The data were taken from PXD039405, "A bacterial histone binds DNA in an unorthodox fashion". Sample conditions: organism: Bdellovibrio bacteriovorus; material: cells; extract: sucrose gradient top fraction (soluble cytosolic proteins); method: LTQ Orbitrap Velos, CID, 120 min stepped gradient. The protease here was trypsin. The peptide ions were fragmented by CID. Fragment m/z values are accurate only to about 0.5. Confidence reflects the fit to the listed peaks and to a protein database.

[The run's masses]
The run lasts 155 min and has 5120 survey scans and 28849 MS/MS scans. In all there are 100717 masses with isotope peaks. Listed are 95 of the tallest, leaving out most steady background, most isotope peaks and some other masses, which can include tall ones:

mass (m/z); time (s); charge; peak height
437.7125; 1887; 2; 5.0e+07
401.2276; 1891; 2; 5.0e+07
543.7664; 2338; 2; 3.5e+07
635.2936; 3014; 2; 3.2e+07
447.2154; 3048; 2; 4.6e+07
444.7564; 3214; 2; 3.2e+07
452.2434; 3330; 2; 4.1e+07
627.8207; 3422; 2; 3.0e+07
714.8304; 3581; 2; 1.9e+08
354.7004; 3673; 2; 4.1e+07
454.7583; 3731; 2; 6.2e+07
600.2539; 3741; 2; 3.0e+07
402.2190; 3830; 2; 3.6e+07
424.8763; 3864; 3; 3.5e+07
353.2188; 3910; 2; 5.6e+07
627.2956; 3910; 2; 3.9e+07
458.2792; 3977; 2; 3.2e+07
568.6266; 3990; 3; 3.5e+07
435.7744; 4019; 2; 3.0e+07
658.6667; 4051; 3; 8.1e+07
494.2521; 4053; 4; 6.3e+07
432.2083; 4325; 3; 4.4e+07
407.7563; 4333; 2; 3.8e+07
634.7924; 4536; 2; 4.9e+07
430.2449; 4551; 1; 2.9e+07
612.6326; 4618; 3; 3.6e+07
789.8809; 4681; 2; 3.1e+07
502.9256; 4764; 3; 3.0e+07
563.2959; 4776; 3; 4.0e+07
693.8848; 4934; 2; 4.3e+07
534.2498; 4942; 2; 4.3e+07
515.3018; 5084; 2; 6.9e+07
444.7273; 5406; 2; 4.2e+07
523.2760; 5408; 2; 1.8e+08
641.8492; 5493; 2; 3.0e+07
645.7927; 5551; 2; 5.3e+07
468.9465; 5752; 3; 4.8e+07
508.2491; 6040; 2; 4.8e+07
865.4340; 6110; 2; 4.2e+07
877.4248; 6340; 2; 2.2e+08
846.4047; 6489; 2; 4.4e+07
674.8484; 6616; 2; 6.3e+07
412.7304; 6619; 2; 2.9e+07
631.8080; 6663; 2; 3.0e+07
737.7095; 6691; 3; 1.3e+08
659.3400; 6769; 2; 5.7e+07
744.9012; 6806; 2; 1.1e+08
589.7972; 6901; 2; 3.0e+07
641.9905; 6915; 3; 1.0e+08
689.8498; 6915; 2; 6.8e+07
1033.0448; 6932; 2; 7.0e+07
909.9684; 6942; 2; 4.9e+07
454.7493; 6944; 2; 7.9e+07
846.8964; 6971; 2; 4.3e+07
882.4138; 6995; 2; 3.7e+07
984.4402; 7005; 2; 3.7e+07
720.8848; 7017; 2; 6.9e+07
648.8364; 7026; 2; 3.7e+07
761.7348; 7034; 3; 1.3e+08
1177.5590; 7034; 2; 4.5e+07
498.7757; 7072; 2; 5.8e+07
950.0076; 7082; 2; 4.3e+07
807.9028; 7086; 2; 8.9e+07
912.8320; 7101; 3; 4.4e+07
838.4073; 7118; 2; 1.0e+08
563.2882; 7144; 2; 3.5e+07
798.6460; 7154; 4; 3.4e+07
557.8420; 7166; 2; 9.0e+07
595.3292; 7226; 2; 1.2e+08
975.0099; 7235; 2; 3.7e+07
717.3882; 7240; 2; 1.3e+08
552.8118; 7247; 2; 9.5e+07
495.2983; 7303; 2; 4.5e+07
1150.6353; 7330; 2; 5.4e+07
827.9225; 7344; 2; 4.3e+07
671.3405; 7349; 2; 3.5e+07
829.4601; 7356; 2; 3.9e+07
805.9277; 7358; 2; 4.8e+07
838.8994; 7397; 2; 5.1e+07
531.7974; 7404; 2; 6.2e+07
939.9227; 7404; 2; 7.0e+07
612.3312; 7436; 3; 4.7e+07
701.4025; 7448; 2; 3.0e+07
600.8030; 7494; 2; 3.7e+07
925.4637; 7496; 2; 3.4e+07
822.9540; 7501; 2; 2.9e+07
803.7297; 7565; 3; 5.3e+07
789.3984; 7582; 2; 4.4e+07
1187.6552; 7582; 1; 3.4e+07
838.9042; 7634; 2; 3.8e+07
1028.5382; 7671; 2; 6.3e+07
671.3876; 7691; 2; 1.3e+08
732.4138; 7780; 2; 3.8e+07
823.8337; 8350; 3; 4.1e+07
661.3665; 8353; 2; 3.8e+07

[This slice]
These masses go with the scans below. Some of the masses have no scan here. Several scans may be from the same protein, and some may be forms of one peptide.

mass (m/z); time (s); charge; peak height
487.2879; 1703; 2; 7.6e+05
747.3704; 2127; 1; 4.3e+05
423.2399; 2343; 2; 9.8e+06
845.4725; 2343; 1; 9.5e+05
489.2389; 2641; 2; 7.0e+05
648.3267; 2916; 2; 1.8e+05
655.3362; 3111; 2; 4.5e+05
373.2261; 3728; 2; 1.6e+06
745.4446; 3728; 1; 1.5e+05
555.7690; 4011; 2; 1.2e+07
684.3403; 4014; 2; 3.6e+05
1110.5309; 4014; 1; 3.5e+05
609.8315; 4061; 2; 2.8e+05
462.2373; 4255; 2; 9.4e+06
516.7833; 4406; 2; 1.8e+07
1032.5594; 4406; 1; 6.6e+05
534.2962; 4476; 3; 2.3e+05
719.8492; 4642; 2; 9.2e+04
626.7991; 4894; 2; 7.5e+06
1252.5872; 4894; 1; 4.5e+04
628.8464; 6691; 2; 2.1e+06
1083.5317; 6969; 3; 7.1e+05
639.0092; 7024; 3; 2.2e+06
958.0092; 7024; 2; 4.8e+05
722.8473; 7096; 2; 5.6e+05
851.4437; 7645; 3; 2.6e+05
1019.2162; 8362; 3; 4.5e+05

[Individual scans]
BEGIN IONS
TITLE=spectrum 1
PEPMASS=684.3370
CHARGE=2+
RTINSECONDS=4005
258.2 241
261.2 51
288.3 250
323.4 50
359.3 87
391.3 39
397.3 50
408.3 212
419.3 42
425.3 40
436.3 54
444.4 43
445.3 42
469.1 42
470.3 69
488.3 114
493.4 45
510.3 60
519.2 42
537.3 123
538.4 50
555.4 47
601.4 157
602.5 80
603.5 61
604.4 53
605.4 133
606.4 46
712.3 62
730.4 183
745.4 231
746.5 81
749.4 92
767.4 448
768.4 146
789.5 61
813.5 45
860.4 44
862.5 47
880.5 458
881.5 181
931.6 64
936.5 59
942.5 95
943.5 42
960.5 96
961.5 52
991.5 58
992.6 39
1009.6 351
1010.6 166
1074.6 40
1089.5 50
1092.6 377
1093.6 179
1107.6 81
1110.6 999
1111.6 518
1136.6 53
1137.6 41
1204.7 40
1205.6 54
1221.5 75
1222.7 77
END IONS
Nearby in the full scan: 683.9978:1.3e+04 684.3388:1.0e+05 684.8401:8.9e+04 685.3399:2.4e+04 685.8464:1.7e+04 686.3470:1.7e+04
Top candidate: AK[Carboxymethyl]TELETEFNK
Confidence in the match: 75%
Alternatives: other (25%)
Fragment ions:
m/z 261.2: y2
m/z 408.3: y3
m/z 537.3: y4
m/z 767.4: y6
m/z 880.5: y7
m/z 1009.6: y8
m/z 1110.6: y9
m/z 258.2: b2
m/z 359.3: b3
m/z 488.3: b4
m/z 601.4: b5
m/z 730.4: b6
m/z 960.5: b8
m/z 1107.6: b9
m/z 1221.5: b10
m/z 391.3: y3-NH3
m/z 519.2: y4-H2O
m/z 749.4: y6-H2O
m/z 862.5: y7-H2O
m/z 991.5: y8-H2O
m/z 1092.6: y9-H2O
m/z 470.3: b4-H2O
m/z 712.3: b6-H2O
m/z 813.5: b7-H2O
m/z 942.5: b8-H2O
m/z 1089.5: b9-H2O
m/z 1204.7: b10-NH3
m/z 538.4: y4 isotope
m/z 602.5: b5 isotope
m/z 768.4: y6 isotope
m/z 881.5: y7 isotope
m/z 961.5: b8 isotope
m/z 1010.6: y8 isotope
m/z 1111.6: y9 isotope

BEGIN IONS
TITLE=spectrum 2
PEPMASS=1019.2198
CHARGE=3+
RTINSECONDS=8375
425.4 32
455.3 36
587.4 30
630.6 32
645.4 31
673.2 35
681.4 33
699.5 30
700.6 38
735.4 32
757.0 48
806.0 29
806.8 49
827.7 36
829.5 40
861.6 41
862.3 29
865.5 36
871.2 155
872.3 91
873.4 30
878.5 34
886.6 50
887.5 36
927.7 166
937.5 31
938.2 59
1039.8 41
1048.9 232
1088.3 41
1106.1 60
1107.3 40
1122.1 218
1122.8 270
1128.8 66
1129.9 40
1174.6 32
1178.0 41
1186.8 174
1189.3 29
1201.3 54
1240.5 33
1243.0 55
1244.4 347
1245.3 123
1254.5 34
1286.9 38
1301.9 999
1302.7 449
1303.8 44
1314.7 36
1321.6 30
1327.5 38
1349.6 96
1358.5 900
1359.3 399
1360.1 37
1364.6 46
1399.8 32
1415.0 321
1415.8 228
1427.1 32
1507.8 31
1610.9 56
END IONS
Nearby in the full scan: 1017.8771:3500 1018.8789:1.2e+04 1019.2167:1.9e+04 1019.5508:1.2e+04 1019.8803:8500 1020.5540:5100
Top candidate: LLIIDDEFELLEVLSAILEGSTSEIHR isolated at M+1
Confidence in the match: 99%
Alternatives: none close
Fragment ions:
m/z 425.4: y3
m/z 829.5: y7
m/z 886.6: y8
m/z 1128.8: y10
m/z 1399.8: y13
m/z 700.6: y13²⁺
m/z 757.0: y14²⁺
m/z 871.2: y16²⁺
m/z 927.7: y17²⁺
m/z 1048.9: y19²⁺
m/z 1122.1: y20²⁺
m/z 1186.8: y21²⁺
m/z 1244.4: y22²⁺
m/z 1301.9: y23²⁺
m/z 1358.5: y24²⁺
m/z 1415.0: y25²⁺
m/z 1349.6: y24-H2O²⁺
m/z 887.5: y8 isotope
m/z 1129.9: y10 isotope

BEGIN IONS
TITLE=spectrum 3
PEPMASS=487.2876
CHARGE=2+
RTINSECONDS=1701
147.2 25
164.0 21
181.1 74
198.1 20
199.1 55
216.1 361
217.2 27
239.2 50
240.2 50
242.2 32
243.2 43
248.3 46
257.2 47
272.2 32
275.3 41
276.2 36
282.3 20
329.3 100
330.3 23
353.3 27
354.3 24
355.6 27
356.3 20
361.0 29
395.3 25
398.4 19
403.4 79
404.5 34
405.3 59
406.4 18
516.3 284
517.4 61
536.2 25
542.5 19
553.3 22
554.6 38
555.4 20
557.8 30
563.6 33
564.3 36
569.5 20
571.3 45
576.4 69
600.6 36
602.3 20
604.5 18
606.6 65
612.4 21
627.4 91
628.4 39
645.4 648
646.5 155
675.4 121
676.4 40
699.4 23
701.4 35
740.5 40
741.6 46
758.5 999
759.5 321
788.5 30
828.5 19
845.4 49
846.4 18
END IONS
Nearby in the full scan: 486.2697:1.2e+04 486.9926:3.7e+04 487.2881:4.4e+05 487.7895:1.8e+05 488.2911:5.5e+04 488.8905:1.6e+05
Top candidate: SQIEIQKK
Confidence in the match: 99%
Alternatives: none close
Fragment ions:
m/z 147.2: y1
m/z 275.3: y2
m/z 403.4: y3
m/z 516.3: y4
m/z 645.4: y5
m/z 758.5: y6
m/z 216.1: b2
m/z 329.3: b3
m/z 571.3: b5
m/z 699.4: b6
m/z 257.2: y2-H2O
m/z 627.4: y5-H2O
m/z 740.5: y6-H2O
m/z 741.6: y6-NH3
m/z 198.1: b2-H2O
m/z 199.1: b2-NH3
m/z 553.3: b5-H2O
m/z 517.4: y4 isotope
m/z 646.5: y5 isotope
m/z 759.5: y6 isotope

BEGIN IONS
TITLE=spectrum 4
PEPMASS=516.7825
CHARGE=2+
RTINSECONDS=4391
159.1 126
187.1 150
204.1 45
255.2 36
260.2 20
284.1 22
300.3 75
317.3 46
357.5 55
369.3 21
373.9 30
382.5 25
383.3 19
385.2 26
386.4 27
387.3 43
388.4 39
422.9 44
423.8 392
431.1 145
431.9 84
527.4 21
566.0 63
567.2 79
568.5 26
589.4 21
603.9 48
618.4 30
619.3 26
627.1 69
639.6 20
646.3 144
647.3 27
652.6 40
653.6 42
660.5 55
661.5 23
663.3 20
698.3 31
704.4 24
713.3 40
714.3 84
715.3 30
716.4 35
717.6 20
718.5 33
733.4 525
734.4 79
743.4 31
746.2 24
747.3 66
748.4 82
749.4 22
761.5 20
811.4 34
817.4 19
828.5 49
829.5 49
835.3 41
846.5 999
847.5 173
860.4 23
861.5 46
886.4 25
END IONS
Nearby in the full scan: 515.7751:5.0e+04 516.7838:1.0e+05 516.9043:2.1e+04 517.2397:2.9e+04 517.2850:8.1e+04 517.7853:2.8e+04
Top candidate: SVLSEEALGK
Confidence in the match: 99%
Alternatives: none close
Fragment ions:
m/z 204.1: y2
m/z 317.3: y3
m/z 646.3: y6
m/z 733.4: y7
m/z 846.5: y8
m/z 423.8: y8²⁺
m/z 187.1: b2
m/z 387.3: b4
m/z 886.4: b9
m/z 828.5: y8-H2O
m/z 698.3: b7-H2O
m/z 811.4: b8-H2O
m/z 159.1: a2
m/z 647.3: y6 isotope
m/z 734.4: y7 isotope
m/z 847.5: y8 isotope

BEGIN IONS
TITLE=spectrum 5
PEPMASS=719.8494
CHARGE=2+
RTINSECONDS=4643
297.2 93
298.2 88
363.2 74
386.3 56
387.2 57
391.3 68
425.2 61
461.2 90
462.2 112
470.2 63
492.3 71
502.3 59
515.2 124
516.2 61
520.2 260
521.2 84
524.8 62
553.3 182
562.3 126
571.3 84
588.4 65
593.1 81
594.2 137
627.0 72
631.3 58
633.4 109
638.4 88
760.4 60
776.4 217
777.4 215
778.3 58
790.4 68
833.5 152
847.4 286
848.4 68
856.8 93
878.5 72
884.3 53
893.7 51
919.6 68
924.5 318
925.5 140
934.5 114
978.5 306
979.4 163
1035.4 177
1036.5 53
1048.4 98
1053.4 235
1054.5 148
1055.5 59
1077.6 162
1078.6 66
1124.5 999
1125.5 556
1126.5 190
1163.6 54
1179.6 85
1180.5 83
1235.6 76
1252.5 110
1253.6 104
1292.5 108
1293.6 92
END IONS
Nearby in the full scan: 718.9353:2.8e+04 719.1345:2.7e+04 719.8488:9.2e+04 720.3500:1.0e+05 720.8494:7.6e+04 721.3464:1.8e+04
Top candidate: K[Carboxymethyl]QAEFQEEMLK
Confidence in the match: 75%
Alternatives: other (25%)
Fragment ions:
m/z 391.3: y3
m/z 520.2: y4
m/z 924.5: y7
m/z 1053.4: y8
m/z 1124.5: y9
m/z 1252.5: y10
m/z 386.3: b3
m/z 515.2: b4
m/z 790.4: b6
m/z 1048.4: b8
m/z 1179.6: b9
m/z 1292.5: b10
m/z 502.3: y4-H2O
m/z 631.3: y5-H2O
m/z 760.4: y6-NH3
m/z 1235.6: y10-NH3
m/z 297.2: b2-H2O
m/z 521.2: y4 isotope
m/z 925.5: y7 isotope
m/z 1054.5: y8 isotope
m/z 1125.5: y9 isotope
m/z 1253.6: y10 isotope
m/z 1293.6: b10 isotope

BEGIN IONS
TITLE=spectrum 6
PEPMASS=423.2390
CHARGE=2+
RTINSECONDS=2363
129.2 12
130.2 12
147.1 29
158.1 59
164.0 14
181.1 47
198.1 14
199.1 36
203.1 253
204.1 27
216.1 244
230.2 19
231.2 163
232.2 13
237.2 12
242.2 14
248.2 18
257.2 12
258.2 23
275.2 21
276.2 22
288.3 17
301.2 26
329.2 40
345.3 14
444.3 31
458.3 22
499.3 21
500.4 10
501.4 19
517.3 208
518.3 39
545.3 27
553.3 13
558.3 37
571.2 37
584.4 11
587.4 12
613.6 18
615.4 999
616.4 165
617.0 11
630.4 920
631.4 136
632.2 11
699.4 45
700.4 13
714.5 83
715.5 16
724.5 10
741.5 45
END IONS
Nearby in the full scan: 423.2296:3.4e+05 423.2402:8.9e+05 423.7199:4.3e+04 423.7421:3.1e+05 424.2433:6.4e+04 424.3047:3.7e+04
Relative to scan 3, the neutral mass is about 128.10 Da lighter. Recurring here: that scan's b2, b3, b6 and y1. Shifted by that mass: scan 3's y3 to 275.2 (y2 here), y5 to 517.3 (y4 here), y6 to 630.4 (y5 here).
Top candidate: SQIEIQK
Confidence in the match: 98%
Alternatives: none close
Fragment ions:
m/z 147.1: y1
m/z 275.2: y2
m/z 517.3: y4
m/z 630.4: y5
m/z 216.1: b2
m/z 329.2: b3
m/z 458.3: b4
m/z 699.4: b6
m/z 258.2: y2-NH3
m/z 499.3: y4-H2O
m/z 741.5: y6-NH3
m/z 199.1: b2-NH3
m/z 301.2: a3
m/z 518.3: y4 isotope
m/z 631.4: y5 isotope
m/z 700.4: b6 isotope

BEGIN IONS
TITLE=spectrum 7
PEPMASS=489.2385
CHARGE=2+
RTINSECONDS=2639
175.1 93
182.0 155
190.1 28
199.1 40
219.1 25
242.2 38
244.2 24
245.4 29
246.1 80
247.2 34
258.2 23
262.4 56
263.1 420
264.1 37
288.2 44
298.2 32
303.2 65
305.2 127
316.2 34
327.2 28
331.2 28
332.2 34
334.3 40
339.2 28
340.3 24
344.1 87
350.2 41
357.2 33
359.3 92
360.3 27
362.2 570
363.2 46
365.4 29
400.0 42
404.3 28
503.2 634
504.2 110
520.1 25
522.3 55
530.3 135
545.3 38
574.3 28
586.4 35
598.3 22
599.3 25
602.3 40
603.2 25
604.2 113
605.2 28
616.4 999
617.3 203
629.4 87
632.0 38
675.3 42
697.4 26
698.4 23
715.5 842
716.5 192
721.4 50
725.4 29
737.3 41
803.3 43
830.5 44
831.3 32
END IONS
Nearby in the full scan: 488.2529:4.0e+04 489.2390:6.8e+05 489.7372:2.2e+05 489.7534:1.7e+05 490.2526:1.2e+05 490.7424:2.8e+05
Top candidate: DM[Oxidation]VLEAQR
Confidence in the match: 99%
Alternatives: none close
Fragment ions:
m/z 175.1: y1
m/z 303.2: y2
m/z 503.2: y4
m/z 616.4: y5
m/z 715.5: y6
m/z 263.1: b2
m/z 362.2: b3
m/z 604.2: b5
m/z 675.3: b6
m/z 803.3: b7
m/z 357.2: y3-NH3
m/z 598.3: y5-H2O
m/z 599.3: y5-NH3
m/z 697.4: y6-H2O
m/z 344.1: b3-H2O
m/z 334.3: a3
m/z 363.2: b3 isotope
m/z 504.2: y4 isotope
m/z 605.2: b5 isotope
m/z 617.3: y5 isotope
m/z 716.5: y6 isotope

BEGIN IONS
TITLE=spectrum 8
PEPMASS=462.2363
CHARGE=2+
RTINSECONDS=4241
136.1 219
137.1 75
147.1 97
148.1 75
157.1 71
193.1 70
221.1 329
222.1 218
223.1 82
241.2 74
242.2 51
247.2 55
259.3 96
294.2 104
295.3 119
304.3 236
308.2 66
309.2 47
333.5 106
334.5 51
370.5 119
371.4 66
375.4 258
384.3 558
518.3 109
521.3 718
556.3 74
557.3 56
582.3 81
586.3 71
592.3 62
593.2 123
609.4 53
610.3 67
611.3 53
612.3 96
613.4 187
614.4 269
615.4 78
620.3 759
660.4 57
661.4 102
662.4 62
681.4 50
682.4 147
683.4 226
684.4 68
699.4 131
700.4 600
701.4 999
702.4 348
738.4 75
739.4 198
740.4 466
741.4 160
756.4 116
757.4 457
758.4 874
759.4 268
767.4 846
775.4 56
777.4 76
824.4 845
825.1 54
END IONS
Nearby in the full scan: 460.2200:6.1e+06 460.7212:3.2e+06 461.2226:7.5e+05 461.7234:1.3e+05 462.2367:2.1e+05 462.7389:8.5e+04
Top candidate: VGFVDMQK
Confidence in the match: 99%
Alternatives: none close
Fragment ions:
m/z 147.1: y1
m/z 521.3: y4
m/z 620.3: y5
m/z 767.4: y6
m/z 384.3: y6²⁺
m/z 824.4: y7
m/z 157.1: b2
m/z 304.3: b3
m/z 518.3: b5
m/z 777.4: b7
m/z 375.4: y6-H2O²⁺ or a4

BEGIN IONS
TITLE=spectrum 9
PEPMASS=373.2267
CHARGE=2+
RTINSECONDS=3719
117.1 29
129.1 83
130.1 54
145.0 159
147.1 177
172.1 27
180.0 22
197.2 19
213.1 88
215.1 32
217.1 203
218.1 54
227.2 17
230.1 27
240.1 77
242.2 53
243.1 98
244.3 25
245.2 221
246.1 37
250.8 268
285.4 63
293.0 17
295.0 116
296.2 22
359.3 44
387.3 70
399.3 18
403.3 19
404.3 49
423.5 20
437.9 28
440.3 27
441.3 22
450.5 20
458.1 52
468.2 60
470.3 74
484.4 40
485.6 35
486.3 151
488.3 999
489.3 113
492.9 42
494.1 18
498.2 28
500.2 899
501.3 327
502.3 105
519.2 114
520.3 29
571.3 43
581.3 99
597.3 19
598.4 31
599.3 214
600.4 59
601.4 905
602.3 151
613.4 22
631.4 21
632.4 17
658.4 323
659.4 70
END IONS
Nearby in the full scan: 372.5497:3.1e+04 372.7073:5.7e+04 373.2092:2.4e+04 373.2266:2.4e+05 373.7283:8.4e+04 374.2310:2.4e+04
Top candidate: SGLEVLK
Confidence in the match: 99%
Alternatives: none close
Fragment ions:
m/z 147.1: y1
m/z 359.3: y3
m/z 488.3: y4
m/z 601.4: y5
m/z 658.4: y6
m/z 145.0: b2
m/z 387.3: b4
m/z 486.3: b5
m/z 599.3: b6
m/z 129.1: y1-H2O
m/z 242.2: y2-H2O
m/z 243.1: y2-NH3
m/z 470.3: y4-H2O
m/z 240.1: b3-H2O
m/z 468.2: b5-H2O
m/z 581.3: b6-H2O
m/z 117.1: a2
m/z 230.1: a3
m/z 571.3: a6
m/z 489.3: y4 isotope
m/z 600.4: b6 isotope
m/z 602.3: y5 isotope
m/z 659.4: y6 isotope

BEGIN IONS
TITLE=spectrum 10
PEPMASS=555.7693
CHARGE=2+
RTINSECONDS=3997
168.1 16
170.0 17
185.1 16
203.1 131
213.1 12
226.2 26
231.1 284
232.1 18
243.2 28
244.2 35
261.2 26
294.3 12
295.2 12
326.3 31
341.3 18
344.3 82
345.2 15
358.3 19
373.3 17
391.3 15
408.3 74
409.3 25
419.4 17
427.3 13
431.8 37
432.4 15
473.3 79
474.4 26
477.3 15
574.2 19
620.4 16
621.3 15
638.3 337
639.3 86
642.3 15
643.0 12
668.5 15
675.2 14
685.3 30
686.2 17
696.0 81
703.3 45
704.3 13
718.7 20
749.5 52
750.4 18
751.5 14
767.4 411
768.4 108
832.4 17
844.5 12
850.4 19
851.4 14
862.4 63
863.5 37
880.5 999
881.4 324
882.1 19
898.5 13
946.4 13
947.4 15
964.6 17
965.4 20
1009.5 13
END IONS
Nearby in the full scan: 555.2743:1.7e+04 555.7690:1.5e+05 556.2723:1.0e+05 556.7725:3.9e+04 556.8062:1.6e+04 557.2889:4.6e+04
Top candidate: TELETEFNK
Confidence in the match: 99%
Alternatives: none close
Fragment ions:
m/z 261.2: y2
m/z 408.3: y3
m/z 638.3: y5
m/z 767.4: y6
m/z 880.5: y7
m/z 231.1: b2
m/z 344.3: b3
m/z 473.3: b4
m/z 703.3: b6
m/z 243.2: y2-H2O
m/z 244.2: y2-NH3
m/z 749.5: y6-H2O
m/z 862.4: y7-H2O
m/z 431.8: y7-H2O²⁺
m/z 326.3: b3-H2O
m/z 685.3: b6-H2O
m/z 203.1: a2
m/z 409.3: y3 isotope
m/z 474.4: b4 isotope
m/z 639.3: y5 isotope
m/z 686.2: b6-H2O isotope
m/z 704.3: b6 isotope
m/z 768.4: y6 isotope
m/z 881.4: y7 isotope

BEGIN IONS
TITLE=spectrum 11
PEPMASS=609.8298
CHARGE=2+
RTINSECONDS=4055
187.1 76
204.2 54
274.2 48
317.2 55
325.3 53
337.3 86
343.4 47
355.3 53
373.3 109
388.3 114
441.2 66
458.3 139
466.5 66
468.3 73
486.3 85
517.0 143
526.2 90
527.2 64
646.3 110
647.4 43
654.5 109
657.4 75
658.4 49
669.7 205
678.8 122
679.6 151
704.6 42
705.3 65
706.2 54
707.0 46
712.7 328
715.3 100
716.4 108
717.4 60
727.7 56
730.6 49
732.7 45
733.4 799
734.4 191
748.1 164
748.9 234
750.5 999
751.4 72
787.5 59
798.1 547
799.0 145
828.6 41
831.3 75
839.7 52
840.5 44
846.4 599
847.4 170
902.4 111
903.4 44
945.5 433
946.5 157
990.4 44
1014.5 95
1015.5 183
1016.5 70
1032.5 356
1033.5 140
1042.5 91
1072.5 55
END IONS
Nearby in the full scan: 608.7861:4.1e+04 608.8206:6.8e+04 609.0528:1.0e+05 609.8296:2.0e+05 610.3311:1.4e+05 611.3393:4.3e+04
Relative to scan 4, this peptide measures about 186.09 Da heavier. Shared peaks include that scan's y2, y3, y6, y7 and y8. Moved by the same mass, divided by the ion's charge: scan 4's b2 to 373.3 (b3 here), b9 to 1072.5 (b10 here), y8²⁺ to 517.0 (y10²⁺ here).
Top candidate: K[Carboxymethyl]SVLSEEALGK
Confidence in the match: 75%
Alternatives: other (25%)
Fragment ions:
m/z 204.2: y2
m/z 317.2: y3
m/z 388.3: y4
m/z 646.3: y6
m/z 733.4: y7
m/z 846.4: y8
m/z 945.5: y9
m/z 1032.5: y10
m/z 517.0: y10²⁺
m/z 274.2: b2
m/z 373.3: b3
m/z 486.3: b4
m/z 831.3: b7
m/z 902.4: b8
m/z 1015.5: b9
m/z 1072.5: b10
m/z 187.1: y2-NH3
m/z 715.3: y7-H2O
m/z 1014.5: y10-H2O
m/z 355.3: b3-H2O
m/z 468.3: b4-H2O
m/z 458.3: a4
m/z 647.4: y6 isotope
m/z 734.4: y7 isotope
m/z 847.4: y8 isotope
m/z 903.4: b8 isotope
m/z 946.5: y9 isotope
m/z 1016.5: b9 isotope
m/z 1033.5: y10 isotope

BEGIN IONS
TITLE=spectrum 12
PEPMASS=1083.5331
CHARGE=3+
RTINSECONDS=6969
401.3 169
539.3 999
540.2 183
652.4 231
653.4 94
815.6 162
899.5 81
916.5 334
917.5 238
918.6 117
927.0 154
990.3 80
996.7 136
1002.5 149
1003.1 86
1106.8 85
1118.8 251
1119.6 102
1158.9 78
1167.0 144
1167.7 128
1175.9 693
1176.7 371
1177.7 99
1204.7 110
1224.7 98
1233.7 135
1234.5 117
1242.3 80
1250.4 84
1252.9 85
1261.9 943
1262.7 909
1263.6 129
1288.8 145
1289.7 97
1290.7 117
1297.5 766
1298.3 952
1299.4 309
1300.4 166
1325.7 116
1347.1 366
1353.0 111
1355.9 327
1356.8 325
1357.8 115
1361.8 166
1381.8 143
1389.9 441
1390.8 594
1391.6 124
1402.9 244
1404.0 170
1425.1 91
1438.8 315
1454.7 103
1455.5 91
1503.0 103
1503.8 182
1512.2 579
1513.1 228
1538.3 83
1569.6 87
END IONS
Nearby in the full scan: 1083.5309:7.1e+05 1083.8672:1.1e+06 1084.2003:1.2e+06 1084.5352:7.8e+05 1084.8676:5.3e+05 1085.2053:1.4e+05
Top candidate: none found

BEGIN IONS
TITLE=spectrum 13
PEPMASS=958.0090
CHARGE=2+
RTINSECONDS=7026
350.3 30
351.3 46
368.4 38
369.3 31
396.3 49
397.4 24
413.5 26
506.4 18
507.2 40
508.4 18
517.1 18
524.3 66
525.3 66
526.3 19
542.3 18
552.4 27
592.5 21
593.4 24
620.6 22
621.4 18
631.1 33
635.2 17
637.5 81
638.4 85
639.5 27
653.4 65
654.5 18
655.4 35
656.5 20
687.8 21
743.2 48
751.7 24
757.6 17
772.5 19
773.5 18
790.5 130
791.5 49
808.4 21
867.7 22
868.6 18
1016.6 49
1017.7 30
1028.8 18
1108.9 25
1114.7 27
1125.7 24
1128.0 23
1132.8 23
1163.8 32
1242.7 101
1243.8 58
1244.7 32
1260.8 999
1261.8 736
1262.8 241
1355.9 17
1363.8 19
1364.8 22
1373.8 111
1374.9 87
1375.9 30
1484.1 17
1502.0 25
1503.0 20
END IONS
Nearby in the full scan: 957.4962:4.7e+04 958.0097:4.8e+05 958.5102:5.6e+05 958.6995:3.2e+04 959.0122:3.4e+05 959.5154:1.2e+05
Top candidate: ENGLQIPFIIHTGYGQK
Confidence in the match: 99%
Alternatives: none close
Fragment ions:
m/z 552.4: y5
m/z 653.4: y6
m/z 790.5: y7
m/z 1016.6: y9
m/z 1163.8: y10
m/z 1260.8: y11
m/z 631.1: y11²⁺
m/z 1373.8: y12
m/z 1502.0: y13
m/z 751.7: y13²⁺
m/z 542.3: b5
m/z 655.4: b6
m/z 1125.7: b10
m/z 1262.8: b11
m/z 1363.8: b12
m/z 1242.7: y11-H2O
m/z 396.3: b4-H2O
m/z 524.3: b5-H2O
m/z 525.3: b5-NH3
m/z 637.5: b6-H2O
m/z 638.4: b6-NH3
m/z 526.3: b5-NH3 isotope
m/z 639.5: b6-NH3 isotope
m/z 654.5: y6 isotope
m/z 791.5: y7 isotope
m/z 1017.7: y9 isotope
m/z 1261.8: y11 isotope
m/z 1374.9: y12 isotope
m/z 1503.0: y13 isotope

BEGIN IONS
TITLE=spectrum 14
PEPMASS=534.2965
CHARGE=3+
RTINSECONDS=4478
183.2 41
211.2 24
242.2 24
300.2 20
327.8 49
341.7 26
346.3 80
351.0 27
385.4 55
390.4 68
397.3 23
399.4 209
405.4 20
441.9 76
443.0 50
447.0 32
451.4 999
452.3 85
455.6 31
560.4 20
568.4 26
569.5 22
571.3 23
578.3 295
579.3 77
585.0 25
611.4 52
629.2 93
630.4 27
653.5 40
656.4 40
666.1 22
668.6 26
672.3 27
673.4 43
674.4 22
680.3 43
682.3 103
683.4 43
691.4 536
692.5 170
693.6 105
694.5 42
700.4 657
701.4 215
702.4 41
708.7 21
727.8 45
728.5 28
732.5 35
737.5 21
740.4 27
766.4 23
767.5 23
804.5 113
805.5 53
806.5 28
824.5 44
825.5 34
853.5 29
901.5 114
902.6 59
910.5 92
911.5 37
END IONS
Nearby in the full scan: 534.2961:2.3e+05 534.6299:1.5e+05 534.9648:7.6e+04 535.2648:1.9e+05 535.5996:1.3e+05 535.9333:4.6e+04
Top candidate: ERELTAPILDK[Carbamidomethyl]MK
Confidence in the match: 70%
Alternatives: other (30%)
Fragment ions:
m/z 578.3: y4
m/z 691.4: y5
m/z 346.3: y5²⁺
m/z 804.5: y6
m/z 901.5: y7
m/z 451.4: y7²⁺
m/z 629.2: b5
m/z 700.4: b6
m/z 399.4: b7²⁺
m/z 910.5: b8
m/z 682.3: b6-H2O
m/z 579.3: y4 isotope
m/z 630.4: b5 isotope
m/z 692.5: y5 isotope
m/z 701.4: b6 isotope
m/z 805.5: y6 isotope
m/z 902.6: y7 isotope
m/z 911.5: b8 isotope

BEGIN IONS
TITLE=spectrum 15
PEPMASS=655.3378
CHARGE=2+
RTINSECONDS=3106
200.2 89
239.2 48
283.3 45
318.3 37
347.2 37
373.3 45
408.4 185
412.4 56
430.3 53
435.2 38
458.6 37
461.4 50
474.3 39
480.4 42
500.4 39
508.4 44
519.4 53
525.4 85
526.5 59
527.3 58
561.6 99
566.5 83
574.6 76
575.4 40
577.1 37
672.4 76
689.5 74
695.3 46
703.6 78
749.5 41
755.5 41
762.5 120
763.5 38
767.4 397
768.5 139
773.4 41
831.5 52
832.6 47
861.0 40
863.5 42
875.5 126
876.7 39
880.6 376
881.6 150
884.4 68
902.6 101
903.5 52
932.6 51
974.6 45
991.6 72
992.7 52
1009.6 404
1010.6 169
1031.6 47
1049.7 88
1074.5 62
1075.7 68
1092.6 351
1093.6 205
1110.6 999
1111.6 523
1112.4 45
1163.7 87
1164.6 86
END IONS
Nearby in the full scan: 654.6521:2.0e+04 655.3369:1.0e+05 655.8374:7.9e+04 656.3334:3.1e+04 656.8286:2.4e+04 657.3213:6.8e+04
Relative to scan 10, this peptide measures about 199.14 Da heavier. The peaks in common include scan 10's y3, y6 and y7. Moved by the same mass: scan 10's b2 to 430.3 (b4 here), b4 to 672.4 (b6 here), b6 to 902.6 (b8 here).
Top candidate: AKTELETEFNK
Confidence in the match: 99%
Alternatives: none close
Fragment ions:
m/z 408.4: y3
m/z 767.4: y6
m/z 880.6: y7
m/z 1009.6: y8
m/z 1110.6: y9
m/z 200.2: b2
m/z 430.3: b4
m/z 672.4: b6
m/z 773.4: b7
m/z 902.6: b8
m/z 1049.7: b9
m/z 1163.7: b10
m/z 519.4: y4-H2O
m/z 749.5: y6-H2O
m/z 863.5: y7-NH3
m/z 991.6: y8-H2O
m/z 1092.6: y9-H2O
m/z 283.3: b3-H2O
m/z 412.4: b4-H2O
m/z 525.4: b5-H2O
m/z 755.5: b7-H2O
m/z 1031.6: b9-H2O
m/z 768.5: y6 isotope
m/z 881.6: y7 isotope
m/z 903.5: b8 isotope
m/z 992.7: y8-H2O isotope
m/z 1010.6: y8 isotope
m/z 1111.6: y9 isotope

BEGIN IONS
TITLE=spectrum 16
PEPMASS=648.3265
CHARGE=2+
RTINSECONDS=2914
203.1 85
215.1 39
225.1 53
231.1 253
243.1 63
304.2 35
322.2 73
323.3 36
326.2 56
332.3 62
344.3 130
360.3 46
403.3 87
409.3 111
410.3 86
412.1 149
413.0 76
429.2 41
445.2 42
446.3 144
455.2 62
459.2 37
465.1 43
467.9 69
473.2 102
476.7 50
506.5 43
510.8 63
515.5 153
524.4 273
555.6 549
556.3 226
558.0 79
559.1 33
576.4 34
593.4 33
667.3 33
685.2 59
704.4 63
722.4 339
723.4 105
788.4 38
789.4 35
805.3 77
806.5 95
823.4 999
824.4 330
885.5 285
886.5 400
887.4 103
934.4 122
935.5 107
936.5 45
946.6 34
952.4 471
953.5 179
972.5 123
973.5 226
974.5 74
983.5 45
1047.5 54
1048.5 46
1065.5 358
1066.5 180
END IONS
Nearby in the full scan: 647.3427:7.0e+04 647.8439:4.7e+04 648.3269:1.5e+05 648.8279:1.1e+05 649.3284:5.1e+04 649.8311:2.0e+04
Against scan 10, the neutral mass is about 185.11 Da heavier. Shared peaks include that scan's b2, b3 and b4. Moved by the same mass: scan 10's y2 to 446.3 (y3 here), y3 to 593.4 (y4 here), y5 to 823.4 (y6 here), y6 to 952.4 (y7 here), y7 to 1065.5 (y8 here).
Top candidate: TELETEFNK[Carbamidomethyl]K
Confidence in the match: 70%
Alternatives: other (30%)
Fragment ions:
m/z 332.3: y2
m/z 446.3: y3
m/z 593.4: y4
m/z 722.4: y5
m/z 823.4: y6
m/z 412.1: y6²⁺
m/z 952.4: y7
m/z 1065.5: y8
m/z 231.1: b2
m/z 344.3: b3
m/z 473.2: b4
m/z 429.2: y3-NH3
m/z 576.4: y4-NH3
m/z 704.4: y5-H2O
m/z 805.3: y6-H2O
m/z 806.5: y6-NH3
m/z 403.3: y6-H2O²⁺
m/z 934.4: y7-H2O
m/z 1047.5: y8-H2O
m/z 524.4: y8-H2O²⁺
m/z 326.2: b3-H2O
m/z 455.2: b4-H2O
m/z 556.3: b5-H2O
m/z 946.6: b8-H2O
m/z 203.1: a2
m/z 445.2: a4
m/z 723.4: y5 isotope
m/z 824.4: y6 isotope
m/z 953.5: y7 isotope
m/z 1066.5: y8 isotope

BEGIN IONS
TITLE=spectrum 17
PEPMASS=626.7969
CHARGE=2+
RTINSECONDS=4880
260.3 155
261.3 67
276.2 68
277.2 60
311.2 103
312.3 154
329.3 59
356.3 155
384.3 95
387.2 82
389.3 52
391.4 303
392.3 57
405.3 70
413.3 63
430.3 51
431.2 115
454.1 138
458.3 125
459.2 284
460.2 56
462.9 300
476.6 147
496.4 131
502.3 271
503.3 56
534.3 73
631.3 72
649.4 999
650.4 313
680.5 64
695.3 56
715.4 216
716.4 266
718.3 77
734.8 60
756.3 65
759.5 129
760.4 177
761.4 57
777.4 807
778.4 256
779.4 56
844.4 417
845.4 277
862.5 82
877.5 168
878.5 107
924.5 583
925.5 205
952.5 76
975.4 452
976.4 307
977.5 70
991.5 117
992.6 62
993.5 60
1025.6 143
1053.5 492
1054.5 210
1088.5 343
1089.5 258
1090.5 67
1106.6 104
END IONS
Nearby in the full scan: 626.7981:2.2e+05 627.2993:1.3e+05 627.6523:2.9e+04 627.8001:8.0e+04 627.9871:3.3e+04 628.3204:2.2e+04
Top candidate: QAEFQEEMLK
Confidence in the match: 99%
Alternatives: none close
Fragment ions:
m/z 260.3: y2
m/z 391.4: y3
m/z 649.4: y5
m/z 777.4: y6
m/z 389.3: y6²⁺
m/z 924.5: y7
m/z 462.9: y7²⁺
m/z 1053.5: y8
m/z 329.3: b3
m/z 862.5: b7
m/z 993.5: b8
m/z 502.3: y4-H2O
m/z 631.3: y5-H2O
m/z 759.5: y6-H2O
m/z 760.4: y6-NH3
m/z 311.2: b3-H2O
m/z 312.3: b3-NH3
m/z 458.3: b4-H2O
m/z 459.2: b4-NH3
m/z 715.4: b6-H2O
m/z 716.4: b6-NH3
m/z 844.4: b7-H2O
m/z 975.4: b8-H2O
m/z 1088.5: b9-H2O
m/z 1106.6: b9 or y9-H2O
m/z 392.3: y3 isotope
m/z 460.2: b4-NH3 isotope
m/z 650.4: y5 isotope
m/z 761.4: y6-NH3 isotope
m/z 778.4: y6 isotope
m/z 925.5: y7 isotope
m/z 976.4: b8-H2O isotope
m/z 1054.5: y8 isotope

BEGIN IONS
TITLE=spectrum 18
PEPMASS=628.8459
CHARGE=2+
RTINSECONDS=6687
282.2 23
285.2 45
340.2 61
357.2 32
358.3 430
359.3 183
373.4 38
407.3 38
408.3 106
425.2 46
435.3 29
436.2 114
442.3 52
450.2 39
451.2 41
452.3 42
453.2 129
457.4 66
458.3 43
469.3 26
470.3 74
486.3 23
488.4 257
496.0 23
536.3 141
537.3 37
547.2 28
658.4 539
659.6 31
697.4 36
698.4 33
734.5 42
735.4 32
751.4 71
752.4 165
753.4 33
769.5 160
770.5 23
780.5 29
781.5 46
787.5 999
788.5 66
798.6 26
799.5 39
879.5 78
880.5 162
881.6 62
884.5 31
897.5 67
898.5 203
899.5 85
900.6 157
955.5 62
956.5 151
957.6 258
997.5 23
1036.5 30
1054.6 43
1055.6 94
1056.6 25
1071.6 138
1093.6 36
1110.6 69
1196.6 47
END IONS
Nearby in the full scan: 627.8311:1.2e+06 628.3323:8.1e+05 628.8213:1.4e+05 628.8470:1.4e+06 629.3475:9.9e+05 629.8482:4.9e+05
Top candidate: ANNGIEGIDLLK
Confidence in the match: 99%
Alternatives: none close
Fragment ions:
m/z 373.4: y3
m/z 488.4: y4
m/z 658.4: y6
m/z 787.5: y7
m/z 900.6: y8
m/z 957.6: y9
m/z 1071.6: y10
m/z 536.3: y10²⁺
m/z 357.2: b4
m/z 884.5: b9
m/z 997.5: b10
m/z 1110.6: b11
m/z 1054.6: y10-NH3
m/z 282.2: b3-H2O
m/z 340.2: b4-NH3
m/z 452.3: b5-H2O
m/z 453.2: b5-NH3
m/z 751.4: b8-H2O
m/z 752.4: b8-NH3
m/z 1093.6: b11-NH3
m/z 442.3: a5
m/z 769.5: b8 or y7-H2O
m/z 659.6: y6 isotope
m/z 753.4: b8-NH3 isotope
m/z 788.5: y7 isotope

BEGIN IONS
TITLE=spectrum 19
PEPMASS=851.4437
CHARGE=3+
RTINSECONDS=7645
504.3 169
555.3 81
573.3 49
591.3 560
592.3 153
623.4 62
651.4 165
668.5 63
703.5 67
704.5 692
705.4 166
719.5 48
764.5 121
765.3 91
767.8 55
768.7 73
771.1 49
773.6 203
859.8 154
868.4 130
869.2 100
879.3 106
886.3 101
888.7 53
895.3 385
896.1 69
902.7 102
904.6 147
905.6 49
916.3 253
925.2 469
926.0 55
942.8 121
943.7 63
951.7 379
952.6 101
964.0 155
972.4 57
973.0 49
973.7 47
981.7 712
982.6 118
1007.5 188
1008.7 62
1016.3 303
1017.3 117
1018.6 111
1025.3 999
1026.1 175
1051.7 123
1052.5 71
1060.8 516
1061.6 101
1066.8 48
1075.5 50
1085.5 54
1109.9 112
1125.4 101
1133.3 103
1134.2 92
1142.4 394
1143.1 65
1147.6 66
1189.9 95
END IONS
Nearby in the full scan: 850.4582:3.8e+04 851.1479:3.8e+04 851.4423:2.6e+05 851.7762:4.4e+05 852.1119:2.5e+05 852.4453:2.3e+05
Top candidate: LGVYAFIDKPWDENSLISTVER
Confidence in the match: 99%
Alternatives: none close
Fragment ions:
m/z 591.3: y5
m/z 704.5: y6
m/z 904.6: y8
m/z 1018.6: y9
m/z 1147.6: y10
m/z 773.6: y13²⁺
m/z 895.3: y15²⁺
m/z 951.7: y16²⁺
m/z 1060.8: y18²⁺
m/z 1142.4: y19²⁺
m/z 651.4: b6
m/z 764.5: b7
m/z 1007.5: b9
m/z 703.5: b12²⁺
m/z 767.8: b13²⁺
m/z 868.4: b15²⁺
m/z 925.2: b16²⁺
m/z 981.7: b17²⁺
m/z 1075.5: b19²⁺
m/z 1125.4: b20²⁺
m/z 1189.9: b21²⁺
m/z 573.3: y5-H2O
m/z 1051.7: y18-H2O²⁺
m/z 504.3: y4 or b5
m/z 1025.3: b18²⁺ or y17²⁺
m/z 592.3: y5 isotope
m/z 705.4: y6 isotope
m/z 905.6: y8 isotope
m/z 1008.7: b9 isotope

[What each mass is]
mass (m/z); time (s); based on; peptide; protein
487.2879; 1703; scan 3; SQIEIQKK; ompH
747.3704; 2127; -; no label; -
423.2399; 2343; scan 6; SQIEIQK; ompH
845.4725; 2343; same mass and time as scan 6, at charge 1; SQIEIQK; ompH
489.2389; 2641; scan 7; DM[Oxidation]VLEAQR; Putative response regulatory protein (Q6MNB3)
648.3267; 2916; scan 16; TELETEFNK[Carbamidomethyl]K (uncertain); ompH, if the peptide is right
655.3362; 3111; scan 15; AKTELETEFNK; ompH
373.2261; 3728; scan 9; SGLEVLK; Putative response regulatory protein (Q6MNB3)
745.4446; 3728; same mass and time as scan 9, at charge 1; SGLEVLK; Putative response regulatory protein (Q6MNB3)
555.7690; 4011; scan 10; TELETEFNK; ompH
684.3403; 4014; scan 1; AK[Carboxymethyl]TELETEFNK (uncertain); ompH, if the peptide is right
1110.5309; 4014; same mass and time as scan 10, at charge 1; TELETEFNK; ompH
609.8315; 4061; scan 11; K[Carboxymethyl]SVLSEEALGK (uncertain); ompH, if the peptide is right
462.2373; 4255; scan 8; VGFVDMQK; ompH
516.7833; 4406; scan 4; SVLSEEALGK; ompH
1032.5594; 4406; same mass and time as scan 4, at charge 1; SVLSEEALGK; ompH
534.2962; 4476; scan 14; ERELTAPILDK[Carbamidomethyl]MK (uncertain); ompH, if the peptide is right
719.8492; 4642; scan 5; K[Carboxymethyl]QAEFQEEMLK (uncertain); ompH, if the peptide is right
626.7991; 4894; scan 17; QAEFQEEMLK; ompH
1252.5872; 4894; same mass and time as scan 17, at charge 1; QAEFQEEMLK; ompH
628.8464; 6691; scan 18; ANNGIEGIDLLK; Putative response regulatory protein (Q6MNB3)
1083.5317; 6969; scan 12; no label; -
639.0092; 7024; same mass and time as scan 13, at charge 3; ENGLQIPFIIHTGYGQK; Putative response regulatory protein (Q6MNB3)
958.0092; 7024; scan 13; ENGLQIPFIIHTGYGQK; Putative response regulatory protein (Q6MNB3)
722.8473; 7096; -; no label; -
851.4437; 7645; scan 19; LGVYAFIDKPWDENSLISTVER; Putative response regulatory protein (Q6MNB3)
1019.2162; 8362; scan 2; LLIIDDEFELLEVLSAILEGSTSEIHR isolated at M+1; Putative response regulatory protein (Q6MNB3)

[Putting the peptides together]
- Scans 2, 7, 9, 13, 18 and 19: 6 peptides of Putative response regulatory protein (Bd1347, Q6MNB3). These scans cover residues 30-68, 85-91 and 95-141 of its 152 residues.
- Scans 3, 4, 6, 8, 10, 15 and 17: 7 peptides of OmpH protein (ompH, Q6MMX8). These scans cover residues 23-30, 41-51, 75-84, 86-95 and 103-110 of its 166 residues. Scans 1, 5, 11, 14 and 16 may belong here too.